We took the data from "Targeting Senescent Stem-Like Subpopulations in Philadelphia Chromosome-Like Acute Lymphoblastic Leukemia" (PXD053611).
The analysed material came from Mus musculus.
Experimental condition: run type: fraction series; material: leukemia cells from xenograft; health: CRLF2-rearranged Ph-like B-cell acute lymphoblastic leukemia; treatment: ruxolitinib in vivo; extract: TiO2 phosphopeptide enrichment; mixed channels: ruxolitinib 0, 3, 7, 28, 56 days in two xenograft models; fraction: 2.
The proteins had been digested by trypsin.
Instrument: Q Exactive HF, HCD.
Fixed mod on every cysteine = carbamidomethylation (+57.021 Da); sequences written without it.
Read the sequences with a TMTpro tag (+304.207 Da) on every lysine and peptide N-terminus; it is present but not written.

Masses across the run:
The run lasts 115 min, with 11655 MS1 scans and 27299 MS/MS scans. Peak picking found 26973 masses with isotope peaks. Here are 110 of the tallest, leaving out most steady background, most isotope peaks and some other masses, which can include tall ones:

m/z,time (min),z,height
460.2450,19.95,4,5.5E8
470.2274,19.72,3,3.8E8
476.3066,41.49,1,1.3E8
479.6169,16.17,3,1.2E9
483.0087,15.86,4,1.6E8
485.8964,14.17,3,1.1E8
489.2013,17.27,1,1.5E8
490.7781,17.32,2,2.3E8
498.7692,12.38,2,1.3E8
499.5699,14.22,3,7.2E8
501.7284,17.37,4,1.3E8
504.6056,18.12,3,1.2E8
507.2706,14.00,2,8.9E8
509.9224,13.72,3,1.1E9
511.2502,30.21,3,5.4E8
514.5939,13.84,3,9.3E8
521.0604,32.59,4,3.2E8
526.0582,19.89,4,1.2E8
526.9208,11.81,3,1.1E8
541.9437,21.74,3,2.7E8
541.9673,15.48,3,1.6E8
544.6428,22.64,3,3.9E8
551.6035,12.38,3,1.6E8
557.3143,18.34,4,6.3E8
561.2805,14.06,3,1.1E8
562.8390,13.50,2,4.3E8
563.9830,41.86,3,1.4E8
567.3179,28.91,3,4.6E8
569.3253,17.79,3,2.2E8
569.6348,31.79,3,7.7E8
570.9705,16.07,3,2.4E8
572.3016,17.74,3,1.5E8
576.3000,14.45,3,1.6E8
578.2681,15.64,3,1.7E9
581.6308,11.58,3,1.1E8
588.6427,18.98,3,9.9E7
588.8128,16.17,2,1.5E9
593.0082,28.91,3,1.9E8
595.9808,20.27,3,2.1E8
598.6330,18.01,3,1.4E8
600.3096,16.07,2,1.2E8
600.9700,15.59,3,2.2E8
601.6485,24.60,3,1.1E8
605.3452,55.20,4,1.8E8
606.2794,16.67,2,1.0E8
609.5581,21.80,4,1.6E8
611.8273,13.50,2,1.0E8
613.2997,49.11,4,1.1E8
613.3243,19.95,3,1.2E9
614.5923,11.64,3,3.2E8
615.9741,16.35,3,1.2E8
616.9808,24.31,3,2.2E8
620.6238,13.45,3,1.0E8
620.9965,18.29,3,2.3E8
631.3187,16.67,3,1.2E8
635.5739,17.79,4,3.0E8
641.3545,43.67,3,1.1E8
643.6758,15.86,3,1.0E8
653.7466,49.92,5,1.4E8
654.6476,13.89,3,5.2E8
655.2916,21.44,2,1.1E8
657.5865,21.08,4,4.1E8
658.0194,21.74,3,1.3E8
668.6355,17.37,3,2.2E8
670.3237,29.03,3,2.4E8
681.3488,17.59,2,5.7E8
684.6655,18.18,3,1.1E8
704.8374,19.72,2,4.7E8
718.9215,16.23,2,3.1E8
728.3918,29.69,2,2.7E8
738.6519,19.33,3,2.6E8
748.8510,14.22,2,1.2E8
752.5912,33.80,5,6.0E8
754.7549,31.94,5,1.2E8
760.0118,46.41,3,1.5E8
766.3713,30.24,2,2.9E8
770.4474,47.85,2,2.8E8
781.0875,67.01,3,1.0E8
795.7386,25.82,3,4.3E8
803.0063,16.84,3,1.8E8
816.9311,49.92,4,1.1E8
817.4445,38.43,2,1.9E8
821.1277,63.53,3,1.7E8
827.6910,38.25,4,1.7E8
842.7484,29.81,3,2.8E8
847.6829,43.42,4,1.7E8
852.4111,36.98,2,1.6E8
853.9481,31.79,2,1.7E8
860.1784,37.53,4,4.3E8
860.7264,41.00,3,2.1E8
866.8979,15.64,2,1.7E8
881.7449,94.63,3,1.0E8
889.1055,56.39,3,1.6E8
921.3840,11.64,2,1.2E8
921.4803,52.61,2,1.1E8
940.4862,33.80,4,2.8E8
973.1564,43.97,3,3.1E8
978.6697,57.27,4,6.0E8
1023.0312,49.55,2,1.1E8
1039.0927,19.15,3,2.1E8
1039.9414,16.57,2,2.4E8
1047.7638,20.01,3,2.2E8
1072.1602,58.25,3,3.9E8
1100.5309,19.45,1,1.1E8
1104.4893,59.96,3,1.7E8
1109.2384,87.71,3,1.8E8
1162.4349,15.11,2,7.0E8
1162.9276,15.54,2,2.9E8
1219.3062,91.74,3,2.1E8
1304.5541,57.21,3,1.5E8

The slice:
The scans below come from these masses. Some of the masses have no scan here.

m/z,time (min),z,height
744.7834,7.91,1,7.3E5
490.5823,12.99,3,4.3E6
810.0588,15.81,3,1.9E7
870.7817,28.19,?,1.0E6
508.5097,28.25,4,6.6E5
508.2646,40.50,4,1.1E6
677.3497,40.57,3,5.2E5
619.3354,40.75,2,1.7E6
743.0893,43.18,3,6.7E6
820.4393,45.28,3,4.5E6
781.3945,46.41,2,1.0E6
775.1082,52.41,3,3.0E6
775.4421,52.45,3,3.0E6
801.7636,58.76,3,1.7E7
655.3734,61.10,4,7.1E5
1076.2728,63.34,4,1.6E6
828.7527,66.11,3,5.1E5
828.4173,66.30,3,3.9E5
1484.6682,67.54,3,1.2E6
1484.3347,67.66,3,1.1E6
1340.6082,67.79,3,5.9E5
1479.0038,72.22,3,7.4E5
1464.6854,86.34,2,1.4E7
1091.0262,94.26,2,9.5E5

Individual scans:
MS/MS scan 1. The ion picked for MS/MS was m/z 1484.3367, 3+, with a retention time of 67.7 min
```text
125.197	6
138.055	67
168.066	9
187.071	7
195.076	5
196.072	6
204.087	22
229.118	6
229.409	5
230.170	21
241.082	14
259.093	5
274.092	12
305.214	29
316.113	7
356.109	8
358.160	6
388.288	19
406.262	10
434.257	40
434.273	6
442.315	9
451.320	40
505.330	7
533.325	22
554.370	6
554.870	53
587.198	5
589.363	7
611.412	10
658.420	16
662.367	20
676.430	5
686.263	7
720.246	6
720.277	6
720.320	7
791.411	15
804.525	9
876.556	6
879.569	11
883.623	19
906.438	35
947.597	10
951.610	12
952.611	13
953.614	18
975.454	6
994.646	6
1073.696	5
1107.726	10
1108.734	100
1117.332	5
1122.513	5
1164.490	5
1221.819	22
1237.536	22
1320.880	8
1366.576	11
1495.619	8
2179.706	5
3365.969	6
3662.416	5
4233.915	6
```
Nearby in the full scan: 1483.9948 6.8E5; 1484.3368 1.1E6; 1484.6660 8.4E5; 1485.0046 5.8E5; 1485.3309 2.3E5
Ions assigned: 187.071 -> internal-GE | 229.118 -> internal-VE | 241.082 -> internal-EE-H2O | 259.093 -> internal-EE | 305.214 -> cleaved tag | 316.113 -> internal-GEE | 358.160 -> internal-VEE | 406.262 -> a1 | 434.257 -> b1 | 442.315 -> y2 2+ | 451.320 -> y1 | 505.330 -> a2 | 533.325 -> b2 | 554.870 -> y4 2+ | 611.412 -> y5 2+ | 658.420 -> internal-PQK | 662.367 -> b3 | 791.411 -> b4 | 883.623 -> y2 | 906.438 -> b5 | 975.454 -> b6-H2O | 994.646 -> y3-NH3 | 1108.734 -> y4 | 1122.513 -> b7 | 1221.819 -> y5 | 1237.536 -> b8 | 1320.880 -> y6 | 1366.576 -> b9 | 1495.619 -> b10
Proposed peptides:
- EVEEDSEDEEM[Oxidation]S[Phospho]EDEDDSSGEEEVVIPQKK via the M+1 peak [low]
- EVEEDSEDEEM[Oxidation]SEDEDDS[Phospho]SGEEEVVIPQKK via the M+1 peak [very low]
- EVEEDSEDEEM[Oxidation]SEDEDDSS[Phospho]GEEEVVIPQKK via the M+1 peak [very low]

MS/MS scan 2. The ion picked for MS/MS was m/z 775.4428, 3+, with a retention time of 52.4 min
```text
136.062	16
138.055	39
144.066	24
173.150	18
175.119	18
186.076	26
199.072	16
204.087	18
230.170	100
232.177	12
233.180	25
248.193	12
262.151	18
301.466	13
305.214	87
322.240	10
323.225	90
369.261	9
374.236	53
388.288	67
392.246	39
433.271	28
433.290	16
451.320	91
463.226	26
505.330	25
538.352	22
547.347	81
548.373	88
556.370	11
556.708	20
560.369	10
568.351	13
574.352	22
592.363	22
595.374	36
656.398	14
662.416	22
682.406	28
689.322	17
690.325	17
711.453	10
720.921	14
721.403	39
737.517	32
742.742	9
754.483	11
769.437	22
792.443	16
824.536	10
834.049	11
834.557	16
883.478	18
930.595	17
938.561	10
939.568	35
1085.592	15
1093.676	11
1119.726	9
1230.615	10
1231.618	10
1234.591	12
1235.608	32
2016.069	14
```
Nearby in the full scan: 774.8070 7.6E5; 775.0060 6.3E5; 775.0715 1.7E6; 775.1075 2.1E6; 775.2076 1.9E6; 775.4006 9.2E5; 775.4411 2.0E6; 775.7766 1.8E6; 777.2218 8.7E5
Ions assigned: 305.214 -> cleaved tag | 433.271 -> b1 | 433.290 -> b2 2+ | 451.320 -> y1 | 538.352 -> y2 | 547.347 -> b4 2+ | 595.374 -> y3 | 656.398 -> b6 2+ | 682.406 -> y4 | 720.921 -> b7 2+ | 769.437 -> y5 | 883.478 -> y6 | 1093.676 -> b4
Proposed peptides:
- QKLDFAENSSGSK via the M+1 peak [very high]

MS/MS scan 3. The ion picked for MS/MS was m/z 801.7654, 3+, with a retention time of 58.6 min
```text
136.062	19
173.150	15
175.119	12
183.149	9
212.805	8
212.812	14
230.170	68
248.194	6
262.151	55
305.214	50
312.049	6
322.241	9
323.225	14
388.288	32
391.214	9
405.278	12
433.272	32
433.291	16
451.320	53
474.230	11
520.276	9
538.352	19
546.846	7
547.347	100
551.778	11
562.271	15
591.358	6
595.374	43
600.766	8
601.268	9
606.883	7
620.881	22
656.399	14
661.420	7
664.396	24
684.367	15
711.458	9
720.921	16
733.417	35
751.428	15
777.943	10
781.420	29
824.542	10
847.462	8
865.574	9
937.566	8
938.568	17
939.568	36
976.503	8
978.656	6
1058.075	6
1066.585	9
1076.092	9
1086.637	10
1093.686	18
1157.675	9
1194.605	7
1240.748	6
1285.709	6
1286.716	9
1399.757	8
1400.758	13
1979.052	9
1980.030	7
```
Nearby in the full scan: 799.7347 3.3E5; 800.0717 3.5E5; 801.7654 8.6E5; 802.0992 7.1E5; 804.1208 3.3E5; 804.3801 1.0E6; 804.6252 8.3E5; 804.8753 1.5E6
Ions assigned: 305.214 -> cleaved tag | 405.278 -> a1 | 433.272 -> b1 | 433.291 -> b2 2+ | 451.320 -> y1 | 538.352 -> y2 | 547.347 -> b4 2+ | 595.374 -> y3 | 620.881 -> b5 2+ | 656.399 -> b6 2+ | 661.420 -> internal-KLD | 664.396 -> y4-H3PO4 | 720.921 -> b7 2+ | 751.428 -> y5-H3PO4 | 777.943 -> b8 2+ | 865.574 -> b2 | 978.656 -> b3 | 1093.686 -> b4 | 1240.748 -> b5
Proposed peptides:
- QKLDFAENSS[Phospho]GSK [high]
- QKLDFAENS[Phospho]SGSK [very low]

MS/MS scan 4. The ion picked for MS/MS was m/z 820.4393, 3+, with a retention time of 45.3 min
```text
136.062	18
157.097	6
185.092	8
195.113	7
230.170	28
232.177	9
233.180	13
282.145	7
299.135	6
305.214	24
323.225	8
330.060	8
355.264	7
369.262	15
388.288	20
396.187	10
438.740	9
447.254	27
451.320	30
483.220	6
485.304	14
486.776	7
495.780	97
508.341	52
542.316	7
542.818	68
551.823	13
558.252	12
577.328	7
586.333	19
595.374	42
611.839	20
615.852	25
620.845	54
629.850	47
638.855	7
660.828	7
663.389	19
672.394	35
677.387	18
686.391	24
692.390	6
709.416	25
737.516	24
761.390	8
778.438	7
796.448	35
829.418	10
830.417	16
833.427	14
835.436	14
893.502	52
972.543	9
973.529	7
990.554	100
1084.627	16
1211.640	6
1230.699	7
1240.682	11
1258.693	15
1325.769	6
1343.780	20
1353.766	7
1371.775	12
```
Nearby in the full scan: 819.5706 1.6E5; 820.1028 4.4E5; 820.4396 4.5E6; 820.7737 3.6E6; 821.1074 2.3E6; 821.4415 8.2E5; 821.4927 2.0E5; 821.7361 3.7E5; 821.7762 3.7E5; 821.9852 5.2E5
Ions assigned: 157.097 -> internal-PS-CO | 185.092 -> internal-PS | 195.113 -> internal-PP | 282.145 -> internal-PPS | 299.135 -> internal-PSN | 305.214 -> cleaved tag | 369.262 -> b1 2+ | 396.187 -> internal-PPSN | 438.740 -> y6-NH3 2+ | 447.254 -> y6 2+ | 451.320 -> y1 | 483.220 -> internal-PPSNS | 485.304 -> b3-H3PO4 2+ | 486.776 -> y7-H2O 2+ | 495.780 -> y7 2+ | 508.341 -> y2 | 542.818 -> b4-H3PO4 2+ | 586.333 -> b5-H3PO4 2+ | 595.374 -> y3 | 629.850 -> b6-H3PO4 2+ | 686.391 -> b7-H3PO4 2+ | 692.390 -> y4-NH3 | 709.416 -> y4 | 737.516 -> b1 | 778.438 -> y5-H2O | 796.448 -> y5 | 893.502 -> y6 | 972.543 -> y7-H2O | 973.529 -> y7-NH3 | 990.554 -> y7 | 1084.627 -> b4-H3PO4 | 1258.693 -> b6-H3PO4 | 1371.775 -> b7-H3PO4
Proposed peptides:
- KYS[Phospho]DSSLPPSNSGK [high]
- KYSDS[Phospho]SLPPSNSGK [very low]

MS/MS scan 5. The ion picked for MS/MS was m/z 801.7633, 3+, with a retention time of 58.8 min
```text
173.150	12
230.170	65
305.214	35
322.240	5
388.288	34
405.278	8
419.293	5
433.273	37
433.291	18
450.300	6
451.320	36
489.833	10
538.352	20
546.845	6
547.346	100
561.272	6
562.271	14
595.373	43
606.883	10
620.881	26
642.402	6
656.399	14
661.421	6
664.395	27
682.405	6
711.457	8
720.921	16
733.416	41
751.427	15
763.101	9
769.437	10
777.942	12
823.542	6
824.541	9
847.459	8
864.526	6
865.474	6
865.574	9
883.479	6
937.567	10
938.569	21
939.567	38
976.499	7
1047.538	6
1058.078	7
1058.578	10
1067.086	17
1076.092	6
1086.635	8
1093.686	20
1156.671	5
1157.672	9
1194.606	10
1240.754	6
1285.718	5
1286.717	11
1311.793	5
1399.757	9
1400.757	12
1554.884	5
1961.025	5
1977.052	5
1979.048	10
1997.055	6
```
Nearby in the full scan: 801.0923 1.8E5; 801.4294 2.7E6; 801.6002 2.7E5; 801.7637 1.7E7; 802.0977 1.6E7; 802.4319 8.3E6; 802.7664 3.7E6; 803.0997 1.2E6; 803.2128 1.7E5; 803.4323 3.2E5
The same precursor as scan 3 and at about the same time. A modification may sit on another residue here, which would move the fragments between the two sites. Recurring here: that scan's b5, b5 2+, b6 2+, b7 2+, b8 2+, y1, y2 and y3.
Ions assigned: 305.214 -> cleaved tag | 405.278 -> a1 | 433.273 -> b1 | 433.291 -> b2 2+ | 451.320 -> y1 | 489.833 -> b3 2+ | 538.352 -> y2 | 547.346 -> b4 2+ | 595.373 -> y3 | 620.881 -> b5 2+ | 656.399 -> b6 2+ | 661.421 -> internal-KLD | 664.395 -> y4-H2O | 682.405 -> y4 | 720.921 -> b7 2+ | 751.427 -> y5-H3PO4 | 777.942 -> b8 2+ | 865.474 -> y6-H3PO4 | 865.574 -> b2 | 1093.686 -> b4 | 1240.754 -> b5 | 1311.793 -> b6 | 1554.884 -> b8
Proposed peptides:
- QKLDFAENS[Phospho]SGSK [moderate]
- QKLDFAENSS[Phospho]GSK [very low]

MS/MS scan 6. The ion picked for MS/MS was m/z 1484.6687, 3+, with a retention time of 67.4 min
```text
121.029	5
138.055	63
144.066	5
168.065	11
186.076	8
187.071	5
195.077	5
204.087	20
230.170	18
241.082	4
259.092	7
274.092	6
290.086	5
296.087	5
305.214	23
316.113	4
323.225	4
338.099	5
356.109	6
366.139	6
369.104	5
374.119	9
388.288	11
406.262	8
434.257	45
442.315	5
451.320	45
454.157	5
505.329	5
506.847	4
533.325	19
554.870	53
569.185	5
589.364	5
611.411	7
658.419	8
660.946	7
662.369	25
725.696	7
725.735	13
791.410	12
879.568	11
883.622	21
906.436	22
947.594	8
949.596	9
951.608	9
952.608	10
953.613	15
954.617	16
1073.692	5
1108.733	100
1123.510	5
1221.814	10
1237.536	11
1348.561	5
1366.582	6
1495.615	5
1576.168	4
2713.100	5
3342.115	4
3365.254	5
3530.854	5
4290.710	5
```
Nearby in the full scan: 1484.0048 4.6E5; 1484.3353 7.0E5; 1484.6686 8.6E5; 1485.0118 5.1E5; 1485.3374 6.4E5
Ions assigned: 187.071 -> internal-GE | 241.082 -> internal-EE-H2O | 259.092 -> internal-EE | 305.214 -> cleaved tag | 316.113 -> internal-GEE | 356.109 -> internal-EED-H2O | 374.119 -> internal-EED | 406.262 -> a1 | 434.257 -> b1 | 442.315 -> y2 2+ | 451.320 -> y1 | 505.329 -> a2 | 533.325 -> b2 | 554.870 -> y4 2+ | 611.411 -> y5 2+ | 658.419 -> internal-PQK | 660.946 -> y6 2+ | 662.369 -> b3 | 791.410 -> b4 | 883.622 -> y2 | 906.436 -> b5 | 1108.733 -> y4 | 1221.814 -> y5 | 1237.536 -> b8 | 1348.561 -> b9-H2O | 1366.582 -> b9 | 1495.615 -> b10
Proposed peptides:
- EVEEDSEDEEM[Oxidation]S[Phospho]EDEDDSSGEEEVVIPQKK via the M+2 peak [low]
- EVEEDSEDEEM[Oxidation]SEDEDDS[Phospho]SGEEEVVIPQKK via the M+2 peak [very low]
- EVEEDSEDEEM[Oxidation]SEDEDDSS[Phospho]GEEEVVIPQKK via the M+2 peak [very low]

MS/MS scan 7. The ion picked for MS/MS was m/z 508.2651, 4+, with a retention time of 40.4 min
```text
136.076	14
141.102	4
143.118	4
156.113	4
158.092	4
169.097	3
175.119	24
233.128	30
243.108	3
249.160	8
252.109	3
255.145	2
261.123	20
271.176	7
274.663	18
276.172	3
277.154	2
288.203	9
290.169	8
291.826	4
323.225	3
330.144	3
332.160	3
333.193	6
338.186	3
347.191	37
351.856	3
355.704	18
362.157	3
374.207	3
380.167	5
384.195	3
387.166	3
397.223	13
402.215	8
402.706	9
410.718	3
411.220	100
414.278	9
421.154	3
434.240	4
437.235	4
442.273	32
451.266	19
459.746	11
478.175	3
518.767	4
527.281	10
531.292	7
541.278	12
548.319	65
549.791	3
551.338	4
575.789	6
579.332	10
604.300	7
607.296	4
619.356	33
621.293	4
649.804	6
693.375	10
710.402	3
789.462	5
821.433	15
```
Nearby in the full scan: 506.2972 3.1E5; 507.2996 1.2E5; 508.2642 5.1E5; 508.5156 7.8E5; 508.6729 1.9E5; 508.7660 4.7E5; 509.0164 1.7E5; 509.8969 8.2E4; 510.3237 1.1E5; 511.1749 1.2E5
Ions assigned: 136.076 -> imm Y | 141.102 -> internal-AP-CO | 158.092 -> y1-NH3 | 169.097 -> internal-AP | 175.119 -> y1 | 233.128 -> internal-PY-CO | 243.108 -> internal-NQ | 249.160 -> internal-YI-CO | 252.109 -> internal-HN | 261.123 -> internal-PY | 271.176 -> y2-NH3 | 274.663 -> y4 2+ | 277.154 -> internal-YI | 288.203 -> y2 | 290.169 -> b2 2+ | 332.160 -> internal-APY | 338.186 -> b3-H2O 2+ | 347.191 -> b3 2+ | 374.207 -> internal-PYI | 380.167 -> internal-HNQ | 402.215 -> b4-H2O 2+ | 402.706 -> b4-NH3 2+ | 411.220 -> b4 2+ | 414.278 -> a1 | 421.154 -> internal-PYC | 434.240 -> y3-NH3 | 442.273 -> b1 | 451.266 -> y3 | 459.746 -> b5 2+ | 478.175 -> internal-PYCG | 531.292 -> y4-NH3 | 541.278 -> b6 2+ | 548.319 -> y4 | 551.338 -> a2 | 579.332 -> b2 | 619.356 -> y5 | 621.293 -> b7 2+ | 649.804 -> b8 2+ | 693.375 -> b3 | 789.462 -> y7 | 821.433 -> b4
Proposed peptides:
- HHNQPYCGIAPYIR [very high]

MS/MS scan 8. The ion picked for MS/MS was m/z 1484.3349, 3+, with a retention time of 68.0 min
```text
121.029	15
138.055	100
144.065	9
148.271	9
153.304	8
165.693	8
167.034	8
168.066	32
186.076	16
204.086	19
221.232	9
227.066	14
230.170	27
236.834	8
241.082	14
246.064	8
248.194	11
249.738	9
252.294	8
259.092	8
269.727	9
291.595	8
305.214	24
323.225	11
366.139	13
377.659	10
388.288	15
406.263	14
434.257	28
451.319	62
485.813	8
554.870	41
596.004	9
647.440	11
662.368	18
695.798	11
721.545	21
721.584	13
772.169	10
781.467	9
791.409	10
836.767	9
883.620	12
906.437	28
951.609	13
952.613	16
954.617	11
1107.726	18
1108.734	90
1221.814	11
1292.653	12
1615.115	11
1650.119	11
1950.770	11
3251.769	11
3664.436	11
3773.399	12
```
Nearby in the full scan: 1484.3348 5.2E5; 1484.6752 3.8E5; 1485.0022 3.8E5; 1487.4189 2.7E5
Ions assigned: 305.214 -> cleaved tag | 406.263 -> a1 | 434.257 -> b1 | 451.319 -> y1 | 554.870 -> y4 2+ | 662.368 -> b3 | 791.409 -> b4 | 883.620 -> y2 | 906.437 -> b5 | 1108.734 -> y4 | 1221.814 -> y5
Proposed peptides:
- EVEEDS[Phospho]EDEEM[Oxidation]SEDEDDSSGEEEVVIPQKK via the M+1 peak [low]
- EVEEDSEDEEM[Oxidation]S[Phospho]EDEDDSSGEEEVVIPQKK via the M+1 peak [very low]
- EVEEDSEDEEM[Oxidation]SEDEDDS[Phospho]SGEEEVVIPQKK via the M+1 peak [very low]
- EVEEDSEDEEM[Oxidation]SEDEDDSS[Phospho]GEEEVVIPQKK via the M+1 peak [very low]

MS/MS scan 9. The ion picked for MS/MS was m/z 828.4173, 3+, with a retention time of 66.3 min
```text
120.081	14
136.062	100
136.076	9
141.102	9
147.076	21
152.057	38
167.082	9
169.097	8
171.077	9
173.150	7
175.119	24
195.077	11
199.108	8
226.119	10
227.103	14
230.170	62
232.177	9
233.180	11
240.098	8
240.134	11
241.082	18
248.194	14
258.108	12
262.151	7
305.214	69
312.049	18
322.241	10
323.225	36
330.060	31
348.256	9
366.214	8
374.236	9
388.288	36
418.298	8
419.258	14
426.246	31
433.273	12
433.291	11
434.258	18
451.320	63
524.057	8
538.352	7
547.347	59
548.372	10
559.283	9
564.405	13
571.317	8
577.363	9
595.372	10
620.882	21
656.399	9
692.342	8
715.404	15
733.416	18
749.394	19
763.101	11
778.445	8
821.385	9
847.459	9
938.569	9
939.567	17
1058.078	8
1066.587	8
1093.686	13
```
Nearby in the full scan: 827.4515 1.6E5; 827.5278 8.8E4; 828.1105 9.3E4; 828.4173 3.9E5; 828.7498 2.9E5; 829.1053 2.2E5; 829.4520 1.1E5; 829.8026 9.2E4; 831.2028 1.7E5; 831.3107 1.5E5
Compared with scan 3, this peptide measures about 79.96 Da heavier. Recurring here: scan 3's b2 2+, b4, b4 2+, b5 2+, b6 2+, y1, y2 and y3.
Ions assigned: 120.081 -> imm F | 305.214 -> cleaved tag | 433.273 -> b1 | 433.291 -> b2 2+ | 451.320 -> y1 | 538.352 -> y2 | 547.347 -> b4 2+ | 577.363 -> y3-H2O | 595.372 -> y3 | 620.882 -> b5 2+ | 656.399 -> b6 2+ | 1093.686 -> b4
Proposed peptides:
- QKLDFAENS[Phospho]S[Phospho]GSK [high]

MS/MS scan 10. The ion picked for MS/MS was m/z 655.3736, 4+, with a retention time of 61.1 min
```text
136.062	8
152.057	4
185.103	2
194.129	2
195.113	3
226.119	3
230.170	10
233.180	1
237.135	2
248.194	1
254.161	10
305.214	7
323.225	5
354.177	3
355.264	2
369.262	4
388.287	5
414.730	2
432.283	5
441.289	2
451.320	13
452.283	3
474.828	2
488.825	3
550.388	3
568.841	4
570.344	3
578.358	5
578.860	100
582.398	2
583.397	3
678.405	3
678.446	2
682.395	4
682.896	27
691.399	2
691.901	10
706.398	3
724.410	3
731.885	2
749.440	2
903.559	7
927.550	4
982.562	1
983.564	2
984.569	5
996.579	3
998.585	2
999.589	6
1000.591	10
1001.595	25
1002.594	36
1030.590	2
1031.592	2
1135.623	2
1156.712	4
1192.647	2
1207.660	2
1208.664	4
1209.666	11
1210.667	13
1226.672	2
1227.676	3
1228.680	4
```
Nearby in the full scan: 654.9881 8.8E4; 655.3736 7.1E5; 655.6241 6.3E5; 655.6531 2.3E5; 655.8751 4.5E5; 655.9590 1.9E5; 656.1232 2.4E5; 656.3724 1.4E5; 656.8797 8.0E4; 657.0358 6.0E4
Ions assigned: 226.119 -> internal-PQ | 254.161 -> internal-PR | 305.214 -> cleaved tag | 354.177 -> internal-PQQ | 369.262 -> b1 2+ | 432.283 -> b3-H3PO4 2+ | 451.320 -> y1 | 452.283 -> y5 2+ | 488.825 -> b4-H3PO4 2+ | 550.388 -> y2 | 568.841 -> b5-H3PO4 2+ | 570.344 -> y7-NH3 2+ | 578.860 -> y7 2+ | 678.446 -> y3 | 682.896 -> b7-H3PO4 2+ | 706.398 -> internal-PRPQQV | 731.885 -> b7 2+ | 903.559 -> y5 | 1156.712 -> y7
Proposed peptides:
- KGS[Phospho]LCLDPRPQQVK [very high]

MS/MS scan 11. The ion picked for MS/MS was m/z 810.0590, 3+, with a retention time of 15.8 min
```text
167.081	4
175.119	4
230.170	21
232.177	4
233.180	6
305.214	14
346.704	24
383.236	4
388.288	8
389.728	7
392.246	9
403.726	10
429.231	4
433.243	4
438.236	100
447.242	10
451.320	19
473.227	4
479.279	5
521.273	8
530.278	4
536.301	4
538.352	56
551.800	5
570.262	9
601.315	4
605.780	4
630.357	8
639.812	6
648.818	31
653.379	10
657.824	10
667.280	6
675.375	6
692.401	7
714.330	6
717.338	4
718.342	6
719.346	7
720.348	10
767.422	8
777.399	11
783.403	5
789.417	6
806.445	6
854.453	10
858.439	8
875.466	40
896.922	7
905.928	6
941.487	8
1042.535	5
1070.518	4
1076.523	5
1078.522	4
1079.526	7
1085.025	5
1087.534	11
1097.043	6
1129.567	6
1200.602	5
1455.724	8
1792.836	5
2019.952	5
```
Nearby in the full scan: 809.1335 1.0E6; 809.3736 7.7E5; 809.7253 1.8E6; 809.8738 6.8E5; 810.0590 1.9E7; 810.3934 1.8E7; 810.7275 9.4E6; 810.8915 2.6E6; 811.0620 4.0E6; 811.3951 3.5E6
Ions assigned: 305.214 -> cleaved tag | 346.704 -> b4 2+ | 392.246 -> b1 | 403.726 -> b5 2+ | 438.236 -> b6-H3PO4 2+ | 451.320 -> y1 | 479.279 -> b2 | 530.278 -> b8-H3PO4 2+ | 536.301 -> b3 | 538.352 -> y2 | 570.262 -> b8-H2O 2+ | 601.315 -> b10-H3PO4 2+ | 605.780 -> b9-H2O 2+ | 653.379 -> y3 | 675.375 -> b4-NH3 | 692.401 -> b4 | 767.422 -> y4 | 777.399 -> parent-H3PO4 3+ | 789.417 -> b5-NH3 | 806.445 -> b5 | 854.453 -> y5 | 875.466 -> b6-H3PO4 | 896.922 -> b16-H3PO4 2+ | 941.487 -> y6 | 1042.535 -> y7 | 1129.567 -> y8 | 1200.602 -> y9 | 1455.724 -> y12 | 1792.836 -> b16-H3PO4
Proposed peptides:
- SSGRNS[Phospho]PSAASTSSNDSK [very high]

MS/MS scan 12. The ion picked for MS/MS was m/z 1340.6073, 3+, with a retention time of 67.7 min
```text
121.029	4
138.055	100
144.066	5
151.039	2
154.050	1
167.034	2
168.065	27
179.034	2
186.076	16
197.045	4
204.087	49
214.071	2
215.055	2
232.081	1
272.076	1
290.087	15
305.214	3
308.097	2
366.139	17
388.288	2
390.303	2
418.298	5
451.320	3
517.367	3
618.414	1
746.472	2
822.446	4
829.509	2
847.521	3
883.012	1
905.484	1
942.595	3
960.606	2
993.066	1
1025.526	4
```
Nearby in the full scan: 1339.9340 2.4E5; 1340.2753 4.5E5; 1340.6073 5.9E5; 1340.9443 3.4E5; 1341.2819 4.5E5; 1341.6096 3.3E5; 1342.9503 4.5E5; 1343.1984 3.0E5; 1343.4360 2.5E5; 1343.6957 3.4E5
Ions assigned: no ion series assigned
Proposed peptides: unidentified

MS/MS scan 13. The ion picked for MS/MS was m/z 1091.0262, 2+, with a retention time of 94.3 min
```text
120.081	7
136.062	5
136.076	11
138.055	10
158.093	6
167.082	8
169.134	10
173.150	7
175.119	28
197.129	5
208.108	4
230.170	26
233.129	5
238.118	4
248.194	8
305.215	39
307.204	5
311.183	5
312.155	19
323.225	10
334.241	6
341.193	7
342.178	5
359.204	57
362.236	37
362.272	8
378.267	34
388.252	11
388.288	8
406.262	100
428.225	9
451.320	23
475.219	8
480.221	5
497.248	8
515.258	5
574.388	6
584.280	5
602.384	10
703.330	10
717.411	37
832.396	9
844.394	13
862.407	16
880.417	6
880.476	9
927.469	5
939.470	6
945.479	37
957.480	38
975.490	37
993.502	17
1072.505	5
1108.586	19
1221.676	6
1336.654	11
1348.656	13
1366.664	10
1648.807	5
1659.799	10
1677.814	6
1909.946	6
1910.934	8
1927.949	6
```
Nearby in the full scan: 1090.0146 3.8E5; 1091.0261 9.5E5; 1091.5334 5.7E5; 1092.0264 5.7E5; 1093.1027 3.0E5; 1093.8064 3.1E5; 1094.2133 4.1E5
Ions assigned: 136.076 -> imm Y | 158.093 -> y1-NH3 | 169.134 -> internal-PV-CO | 175.119 -> y1 | 197.129 -> internal-PV | 305.215 -> cleaved tag | 312.155 -> internal-PVD | 341.193 -> y3-H2O | 342.178 -> y3-NH3 | 359.204 -> y3 | 378.267 -> a1 | 406.262 -> b1 | 428.225 -> y4-H3PO4 | 475.219 -> internal-PVDY | 515.258 -> y5-H3PO4 | 574.388 -> a3 | 602.384 -> b3 | 703.330 -> internal-PVDYID | 717.411 -> b4 | 862.407 -> y8-H3PO4 | 880.476 -> b5 | 975.490 -> y9-H3PO4 | 1108.586 -> b7 | 1221.676 -> b8 | 1366.664 -> y12-H3PO4 | 1677.814 -> y15-H3PO4
Proposed peptides:
- TPVDYIDLPYSSS[Phospho]PSR [high]

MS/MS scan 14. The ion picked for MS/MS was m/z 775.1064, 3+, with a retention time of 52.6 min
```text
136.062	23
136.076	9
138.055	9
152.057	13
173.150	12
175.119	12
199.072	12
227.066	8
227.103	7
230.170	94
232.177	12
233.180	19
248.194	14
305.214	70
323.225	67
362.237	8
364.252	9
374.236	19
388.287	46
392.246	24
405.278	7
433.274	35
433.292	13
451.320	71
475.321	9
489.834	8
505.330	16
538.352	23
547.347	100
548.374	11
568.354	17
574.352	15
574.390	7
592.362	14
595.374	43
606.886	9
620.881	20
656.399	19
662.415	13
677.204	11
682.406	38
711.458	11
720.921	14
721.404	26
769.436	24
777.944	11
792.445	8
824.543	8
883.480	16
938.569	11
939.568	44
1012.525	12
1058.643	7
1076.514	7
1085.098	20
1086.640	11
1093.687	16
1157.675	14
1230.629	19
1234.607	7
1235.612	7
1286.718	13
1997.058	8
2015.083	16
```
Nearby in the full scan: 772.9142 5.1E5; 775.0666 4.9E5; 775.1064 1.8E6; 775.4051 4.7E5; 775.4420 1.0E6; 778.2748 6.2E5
Compared with scan 3, the neutral mass is about 79.98 Da lighter. Recurring here: that scan's b4 2+, b5 2+, b6 2+, b7 2+, b8 2+, y1, y2 and y3.
Ions assigned: 305.214 -> cleaved tag | 405.278 -> a1 | 433.274 -> b1 | 433.292 -> b2 2+ | 451.320 -> y1 | 489.834 -> b3 2+ | 538.352 -> y2 | 547.347 -> b4 2+ | 595.374 -> y3 | 620.881 -> b5 2+ | 656.399 -> b6 2+ | 682.406 -> y4 | 720.921 -> b7 2+ | 769.436 -> y5 | 777.944 -> b8 2+ | 883.480 -> y6 | 1012.525 -> y7 | 1093.687 -> b4 | 1230.629 -> y9
Proposed peptides:
- QKLDFAENSSGSK [very high]

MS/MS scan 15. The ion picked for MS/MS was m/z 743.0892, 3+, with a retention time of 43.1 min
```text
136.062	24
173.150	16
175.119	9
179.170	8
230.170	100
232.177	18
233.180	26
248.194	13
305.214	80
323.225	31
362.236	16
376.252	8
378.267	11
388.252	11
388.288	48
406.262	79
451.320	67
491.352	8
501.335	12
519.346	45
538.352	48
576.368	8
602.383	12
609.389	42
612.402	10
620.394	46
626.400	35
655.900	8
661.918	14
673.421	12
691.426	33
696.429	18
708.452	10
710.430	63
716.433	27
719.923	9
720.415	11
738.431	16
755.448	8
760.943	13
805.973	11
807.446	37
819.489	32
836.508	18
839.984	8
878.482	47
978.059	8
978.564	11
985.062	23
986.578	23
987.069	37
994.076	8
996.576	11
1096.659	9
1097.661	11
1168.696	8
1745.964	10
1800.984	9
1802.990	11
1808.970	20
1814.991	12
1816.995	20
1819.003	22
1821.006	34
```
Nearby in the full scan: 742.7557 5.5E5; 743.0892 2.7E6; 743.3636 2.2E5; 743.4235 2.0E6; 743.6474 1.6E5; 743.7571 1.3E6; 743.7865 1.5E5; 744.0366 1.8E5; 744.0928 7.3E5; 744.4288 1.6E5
Ions assigned: 305.214 -> cleaved tag | 378.267 -> a1 | 406.262 -> b1 | 451.320 -> y1 | 491.352 -> a2 | 501.335 -> b2-H2O | 519.346 -> b2 | 538.352 -> y2 | 602.383 -> b3-H2O | 609.389 -> y3 | 620.394 -> b3 | 626.400 -> b6 2+ | 655.900 -> y7-H3PO4 2+ | 661.918 -> b7 2+ | 673.421 -> b4-H2O | 691.426 -> b4 | 696.429 -> b8-H3PO4 2+ | 710.430 -> parent-H3PO4 3+ | 719.923 -> y8-H3PO4 2+ | 720.415 -> y4-H2O | 738.431 -> y4 | 755.448 -> y9-H3PO4 2+ | 760.943 -> b9-H3PO4 2+ | 805.973 -> y10-H3PO4 2+ | 807.446 -> y5-H3PO4 | 819.489 -> b5 | 839.984 -> b11-H3PO4 2+ | 878.482 -> y6-H3PO4
Proposed peptides:
- TLTAQKAS[Phospho]EASK [very high]

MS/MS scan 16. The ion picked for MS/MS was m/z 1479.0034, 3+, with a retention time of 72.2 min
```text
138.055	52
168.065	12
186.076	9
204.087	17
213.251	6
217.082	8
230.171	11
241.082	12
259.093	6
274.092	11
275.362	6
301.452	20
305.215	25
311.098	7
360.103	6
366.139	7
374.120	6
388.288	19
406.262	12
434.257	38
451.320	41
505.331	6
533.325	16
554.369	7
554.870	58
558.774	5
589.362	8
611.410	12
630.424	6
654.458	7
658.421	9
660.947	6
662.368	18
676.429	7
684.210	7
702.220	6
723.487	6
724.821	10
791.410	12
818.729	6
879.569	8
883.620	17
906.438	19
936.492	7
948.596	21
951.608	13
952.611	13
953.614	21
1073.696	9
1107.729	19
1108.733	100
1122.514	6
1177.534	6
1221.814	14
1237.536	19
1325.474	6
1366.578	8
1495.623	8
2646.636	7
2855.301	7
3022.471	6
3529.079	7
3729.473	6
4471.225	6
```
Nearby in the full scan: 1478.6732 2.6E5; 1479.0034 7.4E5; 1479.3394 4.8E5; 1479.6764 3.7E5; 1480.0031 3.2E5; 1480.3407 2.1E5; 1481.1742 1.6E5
Ions assigned: 217.082 -> internal-SE | 241.082 -> internal-EE-H2O | 259.093 -> internal-EE | 305.215 -> cleaved tag | 360.103 -> internal-DED | 374.120 -> internal-EED | 406.262 -> a1 | 434.257 -> b1 | 451.320 -> y1 | 505.331 -> a2 | 533.325 -> b2 | 554.870 -> y4 2+ | 611.410 -> y5 2+ | 658.421 -> internal-PQK | 660.947 -> y6 2+ | 662.368 -> b3 | 791.410 -> b4 | 883.620 -> y2 | 906.438 -> b5 | 1108.733 -> y4 | 1122.514 -> b7 | 1221.814 -> y5 | 1237.536 -> b8 | 1366.578 -> b9 | 1495.623 -> b10
Proposed peptides:
- EVEEDSEDEEMS[Phospho]EDEDDSSGEEEVVIPQKK via the M+1 peak [low]
- EVEEDSEDEEMSEDEDDS[Phospho]SGEEEVVIPQKK via the M+1 peak [very low]
- EVEEDSEDEEMSEDEDDSS[Phospho]GEEEVVIPQKK via the M+1 peak [very low]

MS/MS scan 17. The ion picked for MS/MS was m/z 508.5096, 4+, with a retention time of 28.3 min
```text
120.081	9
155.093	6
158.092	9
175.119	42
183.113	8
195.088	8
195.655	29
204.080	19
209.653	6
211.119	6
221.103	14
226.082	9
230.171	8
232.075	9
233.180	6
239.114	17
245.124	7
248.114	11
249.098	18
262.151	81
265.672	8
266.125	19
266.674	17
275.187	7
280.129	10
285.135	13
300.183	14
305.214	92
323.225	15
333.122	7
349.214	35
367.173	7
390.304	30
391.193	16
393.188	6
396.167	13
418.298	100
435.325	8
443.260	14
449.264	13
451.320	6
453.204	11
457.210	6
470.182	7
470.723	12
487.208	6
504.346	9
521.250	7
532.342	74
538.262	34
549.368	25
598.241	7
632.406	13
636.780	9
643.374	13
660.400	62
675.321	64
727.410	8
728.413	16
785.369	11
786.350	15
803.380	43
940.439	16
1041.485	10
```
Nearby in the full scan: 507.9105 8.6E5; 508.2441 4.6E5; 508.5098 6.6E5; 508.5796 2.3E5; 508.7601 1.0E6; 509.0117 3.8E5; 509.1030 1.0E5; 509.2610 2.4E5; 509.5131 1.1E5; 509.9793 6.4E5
Ions assigned: 120.081 -> imm F | 158.092 -> y1-NH3 | 175.119 -> y1 | 204.080 -> internal-CA-CO | 211.119 -> internal-TH-CO | 221.103 -> internal-TH-H2O | 232.075 -> internal-CA | 239.114 -> internal-TH | 245.124 -> y2-NH3 | 262.151 -> y2 | 266.125 -> internal-HQ | 285.135 -> internal-HF | 305.214 -> cleaved tag | 333.122 -> internal-CAT | 367.173 -> internal-THQ | 390.304 -> a1 | 391.193 -> y3 | 393.188 -> y6-H2O 2+ | 418.298 -> b1 | 470.182 -> internal-CATH | 470.723 -> y7 2+ | 504.346 -> a2 | 521.250 -> y8 2+ | 532.342 -> b2 | 538.262 -> y4 | 632.406 -> a3 | 636.780 -> y10 2+ | 643.374 -> b3-NH3 | 660.400 -> b3 | 675.321 -> y5 | 785.369 -> y6-H2O | 786.350 -> y6-NH3 | 803.380 -> y6 | 940.439 -> y7 | 1041.485 -> y8
Proposed peptides:
- LNQVCATHQHFESR [very high]

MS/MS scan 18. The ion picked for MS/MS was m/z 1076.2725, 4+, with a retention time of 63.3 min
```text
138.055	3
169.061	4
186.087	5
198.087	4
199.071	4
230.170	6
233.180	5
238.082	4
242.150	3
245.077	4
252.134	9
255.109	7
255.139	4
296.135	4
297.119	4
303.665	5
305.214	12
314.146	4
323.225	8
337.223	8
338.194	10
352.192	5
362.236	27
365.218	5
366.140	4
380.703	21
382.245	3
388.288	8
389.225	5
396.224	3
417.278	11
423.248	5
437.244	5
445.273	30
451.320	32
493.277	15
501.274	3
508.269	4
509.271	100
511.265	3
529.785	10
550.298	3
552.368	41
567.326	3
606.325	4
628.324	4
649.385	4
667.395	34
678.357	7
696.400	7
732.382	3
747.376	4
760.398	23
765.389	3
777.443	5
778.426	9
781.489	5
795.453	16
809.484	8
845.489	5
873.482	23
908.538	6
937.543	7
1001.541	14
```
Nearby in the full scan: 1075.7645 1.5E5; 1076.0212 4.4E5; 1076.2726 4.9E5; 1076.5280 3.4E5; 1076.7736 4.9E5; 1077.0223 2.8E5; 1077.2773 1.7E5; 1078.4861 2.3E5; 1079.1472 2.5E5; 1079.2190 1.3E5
Ions assigned: 186.087 -> internal-QG | 242.150 -> internal-LQ | 245.077 -> internal-DE | 252.134 -> internal-PPG | 305.214 -> cleaved tag | 314.146 -> internal-QGQ | 362.236 -> b1 | 365.218 -> internal-PPGL | 389.225 -> y4-H2O 2+ | 396.224 -> internal-PGLQ | 445.273 -> b2-CH4SO | 451.320 -> y1 | 493.277 -> internal-PPGLQ | 509.271 -> b2 | 550.298 -> internal-PPGLQG | 552.368 -> y2 | 606.325 -> b3 | 649.385 -> y3-H2O | 667.395 -> y3 | 696.400 -> b5-CH4SO | 760.398 -> b5 | 777.443 -> y4-H2O | 778.426 -> y4-NH3 | 795.453 -> y4 | 809.484 -> b6-CH4SO | 845.489 -> a6 | 873.482 -> b6 | 908.538 -> y5 | 937.543 -> b7-CH4SO | 1001.541 -> b7
Proposed peptides:
- GM[Oxidation]PPGLQGQS[Phospho]VSSGSSEIKSDDEGDENLQDTK via the M+1 peak [low]
- GM[Oxidation]PPGLQGQSVSSGSSEIKS[Phospho]DDEGDENLQDTK via the M+1 peak [very low]
- GM[Oxidation]PPGLQGQSVSSGS[Phospho]SEIKSDDEGDENLQDTK via the M+1 peak [very low]
- GM[Oxidation]PPGLQGQSVSSGSS[Phospho]EIKSDDEGDENLQDTK via the M+1 peak [very low]

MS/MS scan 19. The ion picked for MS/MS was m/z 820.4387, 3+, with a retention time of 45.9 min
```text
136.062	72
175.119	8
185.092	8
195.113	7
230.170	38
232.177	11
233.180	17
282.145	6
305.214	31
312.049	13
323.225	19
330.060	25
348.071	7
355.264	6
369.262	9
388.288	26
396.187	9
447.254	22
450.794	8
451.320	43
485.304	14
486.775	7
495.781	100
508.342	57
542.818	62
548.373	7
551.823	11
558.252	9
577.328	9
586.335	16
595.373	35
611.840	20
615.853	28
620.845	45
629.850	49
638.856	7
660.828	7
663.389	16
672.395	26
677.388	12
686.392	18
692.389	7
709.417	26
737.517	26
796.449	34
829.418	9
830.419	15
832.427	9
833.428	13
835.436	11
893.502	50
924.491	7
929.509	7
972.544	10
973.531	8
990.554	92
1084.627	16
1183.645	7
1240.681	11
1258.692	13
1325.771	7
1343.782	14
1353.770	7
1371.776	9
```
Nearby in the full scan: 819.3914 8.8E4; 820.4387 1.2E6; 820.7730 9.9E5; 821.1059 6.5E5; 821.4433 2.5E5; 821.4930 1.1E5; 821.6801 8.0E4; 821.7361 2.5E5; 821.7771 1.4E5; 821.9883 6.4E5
Same precursor as scan 4. Shared peaks include that scan's y2, y3, y4, y5, y6, y6 2+, y7 and y7 2+.
Ions assigned: 185.092 -> internal-PS | 195.113 -> internal-PP | 282.145 -> internal-PPS | 305.214 -> cleaved tag | 369.262 -> b1 2+ | 396.187 -> internal-PPSN | 447.254 -> y6 2+ | 450.794 -> b2 2+ | 451.320 -> y1 | 485.304 -> b3-H3PO4 2+ | 486.775 -> y7-H2O 2+ | 495.781 -> y7 2+ | 508.342 -> y2 | 542.818 -> b4-H3PO4 2+ | 586.335 -> b5-H3PO4 2+ | 595.373 -> y3 | 629.850 -> b6-H3PO4 2+ | 686.392 -> b7-H3PO4 2+ | 692.389 -> y4-NH3 | 709.417 -> y4 | 737.517 -> b1 | 796.449 -> y5 | 832.427 -> b9 2+ | 893.502 -> y6 | 972.544 -> y7-H2O | 973.531 -> y7-NH3 | 990.554 -> y7 | 1084.627 -> b4-H3PO4 | 1258.692 -> b6-H3PO4 | 1371.776 -> b7-H3PO4
Proposed peptides:
- KYS[Phospho]DSSLPPSNSGK [high]

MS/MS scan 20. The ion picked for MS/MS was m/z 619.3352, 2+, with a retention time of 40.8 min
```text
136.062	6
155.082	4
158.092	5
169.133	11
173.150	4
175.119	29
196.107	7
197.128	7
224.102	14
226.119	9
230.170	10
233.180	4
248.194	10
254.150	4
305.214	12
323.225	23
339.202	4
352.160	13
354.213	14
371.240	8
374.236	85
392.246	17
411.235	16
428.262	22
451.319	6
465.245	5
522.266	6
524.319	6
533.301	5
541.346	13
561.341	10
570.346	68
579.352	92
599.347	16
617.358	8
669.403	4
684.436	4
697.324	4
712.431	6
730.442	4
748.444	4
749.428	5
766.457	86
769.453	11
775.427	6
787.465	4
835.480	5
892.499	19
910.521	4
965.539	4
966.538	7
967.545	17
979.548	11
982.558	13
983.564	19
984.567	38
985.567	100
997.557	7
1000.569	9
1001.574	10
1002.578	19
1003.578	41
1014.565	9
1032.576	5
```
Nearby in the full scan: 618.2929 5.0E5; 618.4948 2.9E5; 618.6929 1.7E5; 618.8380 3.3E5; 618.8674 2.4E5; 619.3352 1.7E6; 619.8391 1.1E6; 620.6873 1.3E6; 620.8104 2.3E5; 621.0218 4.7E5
Ions assigned: 158.092 -> y1-NH3 | 175.119 -> y1 | 254.150 -> internal-GPV | 305.214 -> cleaved tag | 339.202 -> internal-PQL | 354.213 -> y3-NH3 | 371.240 -> y3 | 411.235 -> y4-NH3 | 428.262 -> y4 | 524.319 -> y5-NH3 | 541.346 -> y5 | 570.346 -> parent-H3PO4 2+ | 599.347 -> b3-H3PO4 | 669.403 -> y6 | 697.324 -> b3 | 712.431 -> b4-H3PO4 | 749.428 -> y7-NH3 | 766.457 -> y7 | 769.453 -> b5-H3PO4
Proposed peptides:
- S[Phospho]PQLGPVR [very high]

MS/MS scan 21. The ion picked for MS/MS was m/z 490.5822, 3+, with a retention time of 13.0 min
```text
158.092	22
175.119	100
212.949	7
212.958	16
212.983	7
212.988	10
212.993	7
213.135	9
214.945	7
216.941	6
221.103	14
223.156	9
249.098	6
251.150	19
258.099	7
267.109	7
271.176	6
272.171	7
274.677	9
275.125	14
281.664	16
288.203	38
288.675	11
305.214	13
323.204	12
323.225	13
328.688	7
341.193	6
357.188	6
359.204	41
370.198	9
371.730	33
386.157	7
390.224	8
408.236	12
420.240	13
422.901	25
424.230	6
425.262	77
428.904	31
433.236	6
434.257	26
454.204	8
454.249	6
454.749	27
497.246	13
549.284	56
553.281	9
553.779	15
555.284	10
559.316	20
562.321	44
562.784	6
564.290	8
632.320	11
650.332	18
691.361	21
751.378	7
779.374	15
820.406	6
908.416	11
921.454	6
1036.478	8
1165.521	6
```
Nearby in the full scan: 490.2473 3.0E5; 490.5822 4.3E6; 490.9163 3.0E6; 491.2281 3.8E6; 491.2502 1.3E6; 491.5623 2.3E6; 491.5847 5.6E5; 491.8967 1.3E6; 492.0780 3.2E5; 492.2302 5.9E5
Ions assigned: 158.092 -> y1-NH3 | 175.119 -> y1 | 213.135 -> y3 2+ | 223.156 -> internal-HL-CO | 249.098 -> internal-EH-H2O | 251.150 -> internal-HL | 267.109 -> internal-EH | 271.176 -> y2-NH3 | 275.125 -> internal-HH | 281.664 -> y4 2+ | 288.203 -> y2 | 305.214 -> cleaved tag | 408.236 -> y3-NH3 | 425.262 -> y3 | 434.257 -> b1 | 549.284 -> b2 | 562.321 -> y4 | 632.320 -> b3-H2O | 650.332 -> b3 | 691.361 -> y5 | 751.378 -> a4 | 779.374 -> b4 | 820.406 -> y6 | 908.416 -> b5 | 921.454 -> y7 | 1036.478 -> y8
Proposed peptides:
- EDTEEHHLR [very high]

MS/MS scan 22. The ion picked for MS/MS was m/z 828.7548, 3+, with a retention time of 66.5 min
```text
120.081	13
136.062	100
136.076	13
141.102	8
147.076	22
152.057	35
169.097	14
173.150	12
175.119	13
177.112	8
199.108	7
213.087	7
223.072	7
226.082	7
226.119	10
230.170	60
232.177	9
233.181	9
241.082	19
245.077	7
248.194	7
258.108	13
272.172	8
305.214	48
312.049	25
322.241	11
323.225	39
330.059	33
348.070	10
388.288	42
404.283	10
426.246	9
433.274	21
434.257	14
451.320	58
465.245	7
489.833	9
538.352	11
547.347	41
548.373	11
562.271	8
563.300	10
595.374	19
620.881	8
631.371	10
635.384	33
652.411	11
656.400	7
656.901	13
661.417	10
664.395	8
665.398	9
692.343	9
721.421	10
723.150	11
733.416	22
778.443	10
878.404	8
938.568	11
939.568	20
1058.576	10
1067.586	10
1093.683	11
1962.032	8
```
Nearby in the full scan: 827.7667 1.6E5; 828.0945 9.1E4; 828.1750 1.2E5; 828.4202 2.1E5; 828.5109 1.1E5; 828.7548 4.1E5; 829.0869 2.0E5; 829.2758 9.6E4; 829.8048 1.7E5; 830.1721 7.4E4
Ions assigned: 120.081 -> imm F | 305.214 -> cleaved tag | 433.274 -> b1 | 451.320 -> y1 | 489.833 -> b3 2+ | 538.352 -> y2 | 547.347 -> b4 2+ | 595.374 -> y3 | 620.881 -> b5 2+ | 656.400 -> b6 2+ | 656.901 -> b6 2+ isotope | 664.395 -> y4-H3PO4 | 665.398 -> y4-H3PO4 isotope | 1093.683 -> b4
Proposed peptides:
- QKLDFAENS[Phospho]S[Phospho]GSK via the M+1 peak [high]

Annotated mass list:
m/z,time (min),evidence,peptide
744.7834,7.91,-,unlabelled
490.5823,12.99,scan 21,EDTEEHHLR
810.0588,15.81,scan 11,SSGRNS[Phospho]PSAASTSSNDSK
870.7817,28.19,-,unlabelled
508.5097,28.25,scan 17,LNQVCATHQHFESR
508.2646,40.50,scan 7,HHNQPYCGIAPYIR
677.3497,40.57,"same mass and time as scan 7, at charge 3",HHNQPYCGIAPYIR
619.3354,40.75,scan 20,S[Phospho]PQLGPVR
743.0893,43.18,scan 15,TLTAQKAS[Phospho]EASK
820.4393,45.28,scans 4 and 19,KYS[Phospho]DSSLPPSNSGK
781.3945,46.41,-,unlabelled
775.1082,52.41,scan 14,QKLDFAENSSGSK
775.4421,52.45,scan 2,QKLDFAENSSGSK via the M+1 peak
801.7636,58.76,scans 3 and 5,QKLDFAENSS[Phospho]GSK (site uncertain)
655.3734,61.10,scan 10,KGS[Phospho]LCLDPRPQQVK
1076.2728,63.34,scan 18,GM[Oxidation]PPGLQGQS[Phospho]VSSGSSEIKSDDEGDENLQDTK via the M+1 peak (only a guess)
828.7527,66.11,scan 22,QKLDFAENS[Phospho]S[Phospho]GSK via the M+1 peak
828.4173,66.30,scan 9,QKLDFAENS[Phospho]S[Phospho]GSK
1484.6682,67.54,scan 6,EVEEDSEDEEM[Oxidation]S[Phospho]EDEDDSSGEEEVVIPQKK via the M+2 peak (site uncertain)
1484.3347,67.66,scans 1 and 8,EVEEDS[Phospho]EDEEM[Oxidation]SEDEDDSSGEEEVVIPQKK via the M+1 peak (site uncertain)
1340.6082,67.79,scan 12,unlabelled
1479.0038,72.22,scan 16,EVEEDSEDEEMS[Phospho]EDEDDSSGEEEVVIPQKK via the M+1 peak (site uncertain)
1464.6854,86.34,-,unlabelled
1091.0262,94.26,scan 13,TPVDYIDLPYSSS[Phospho]PSR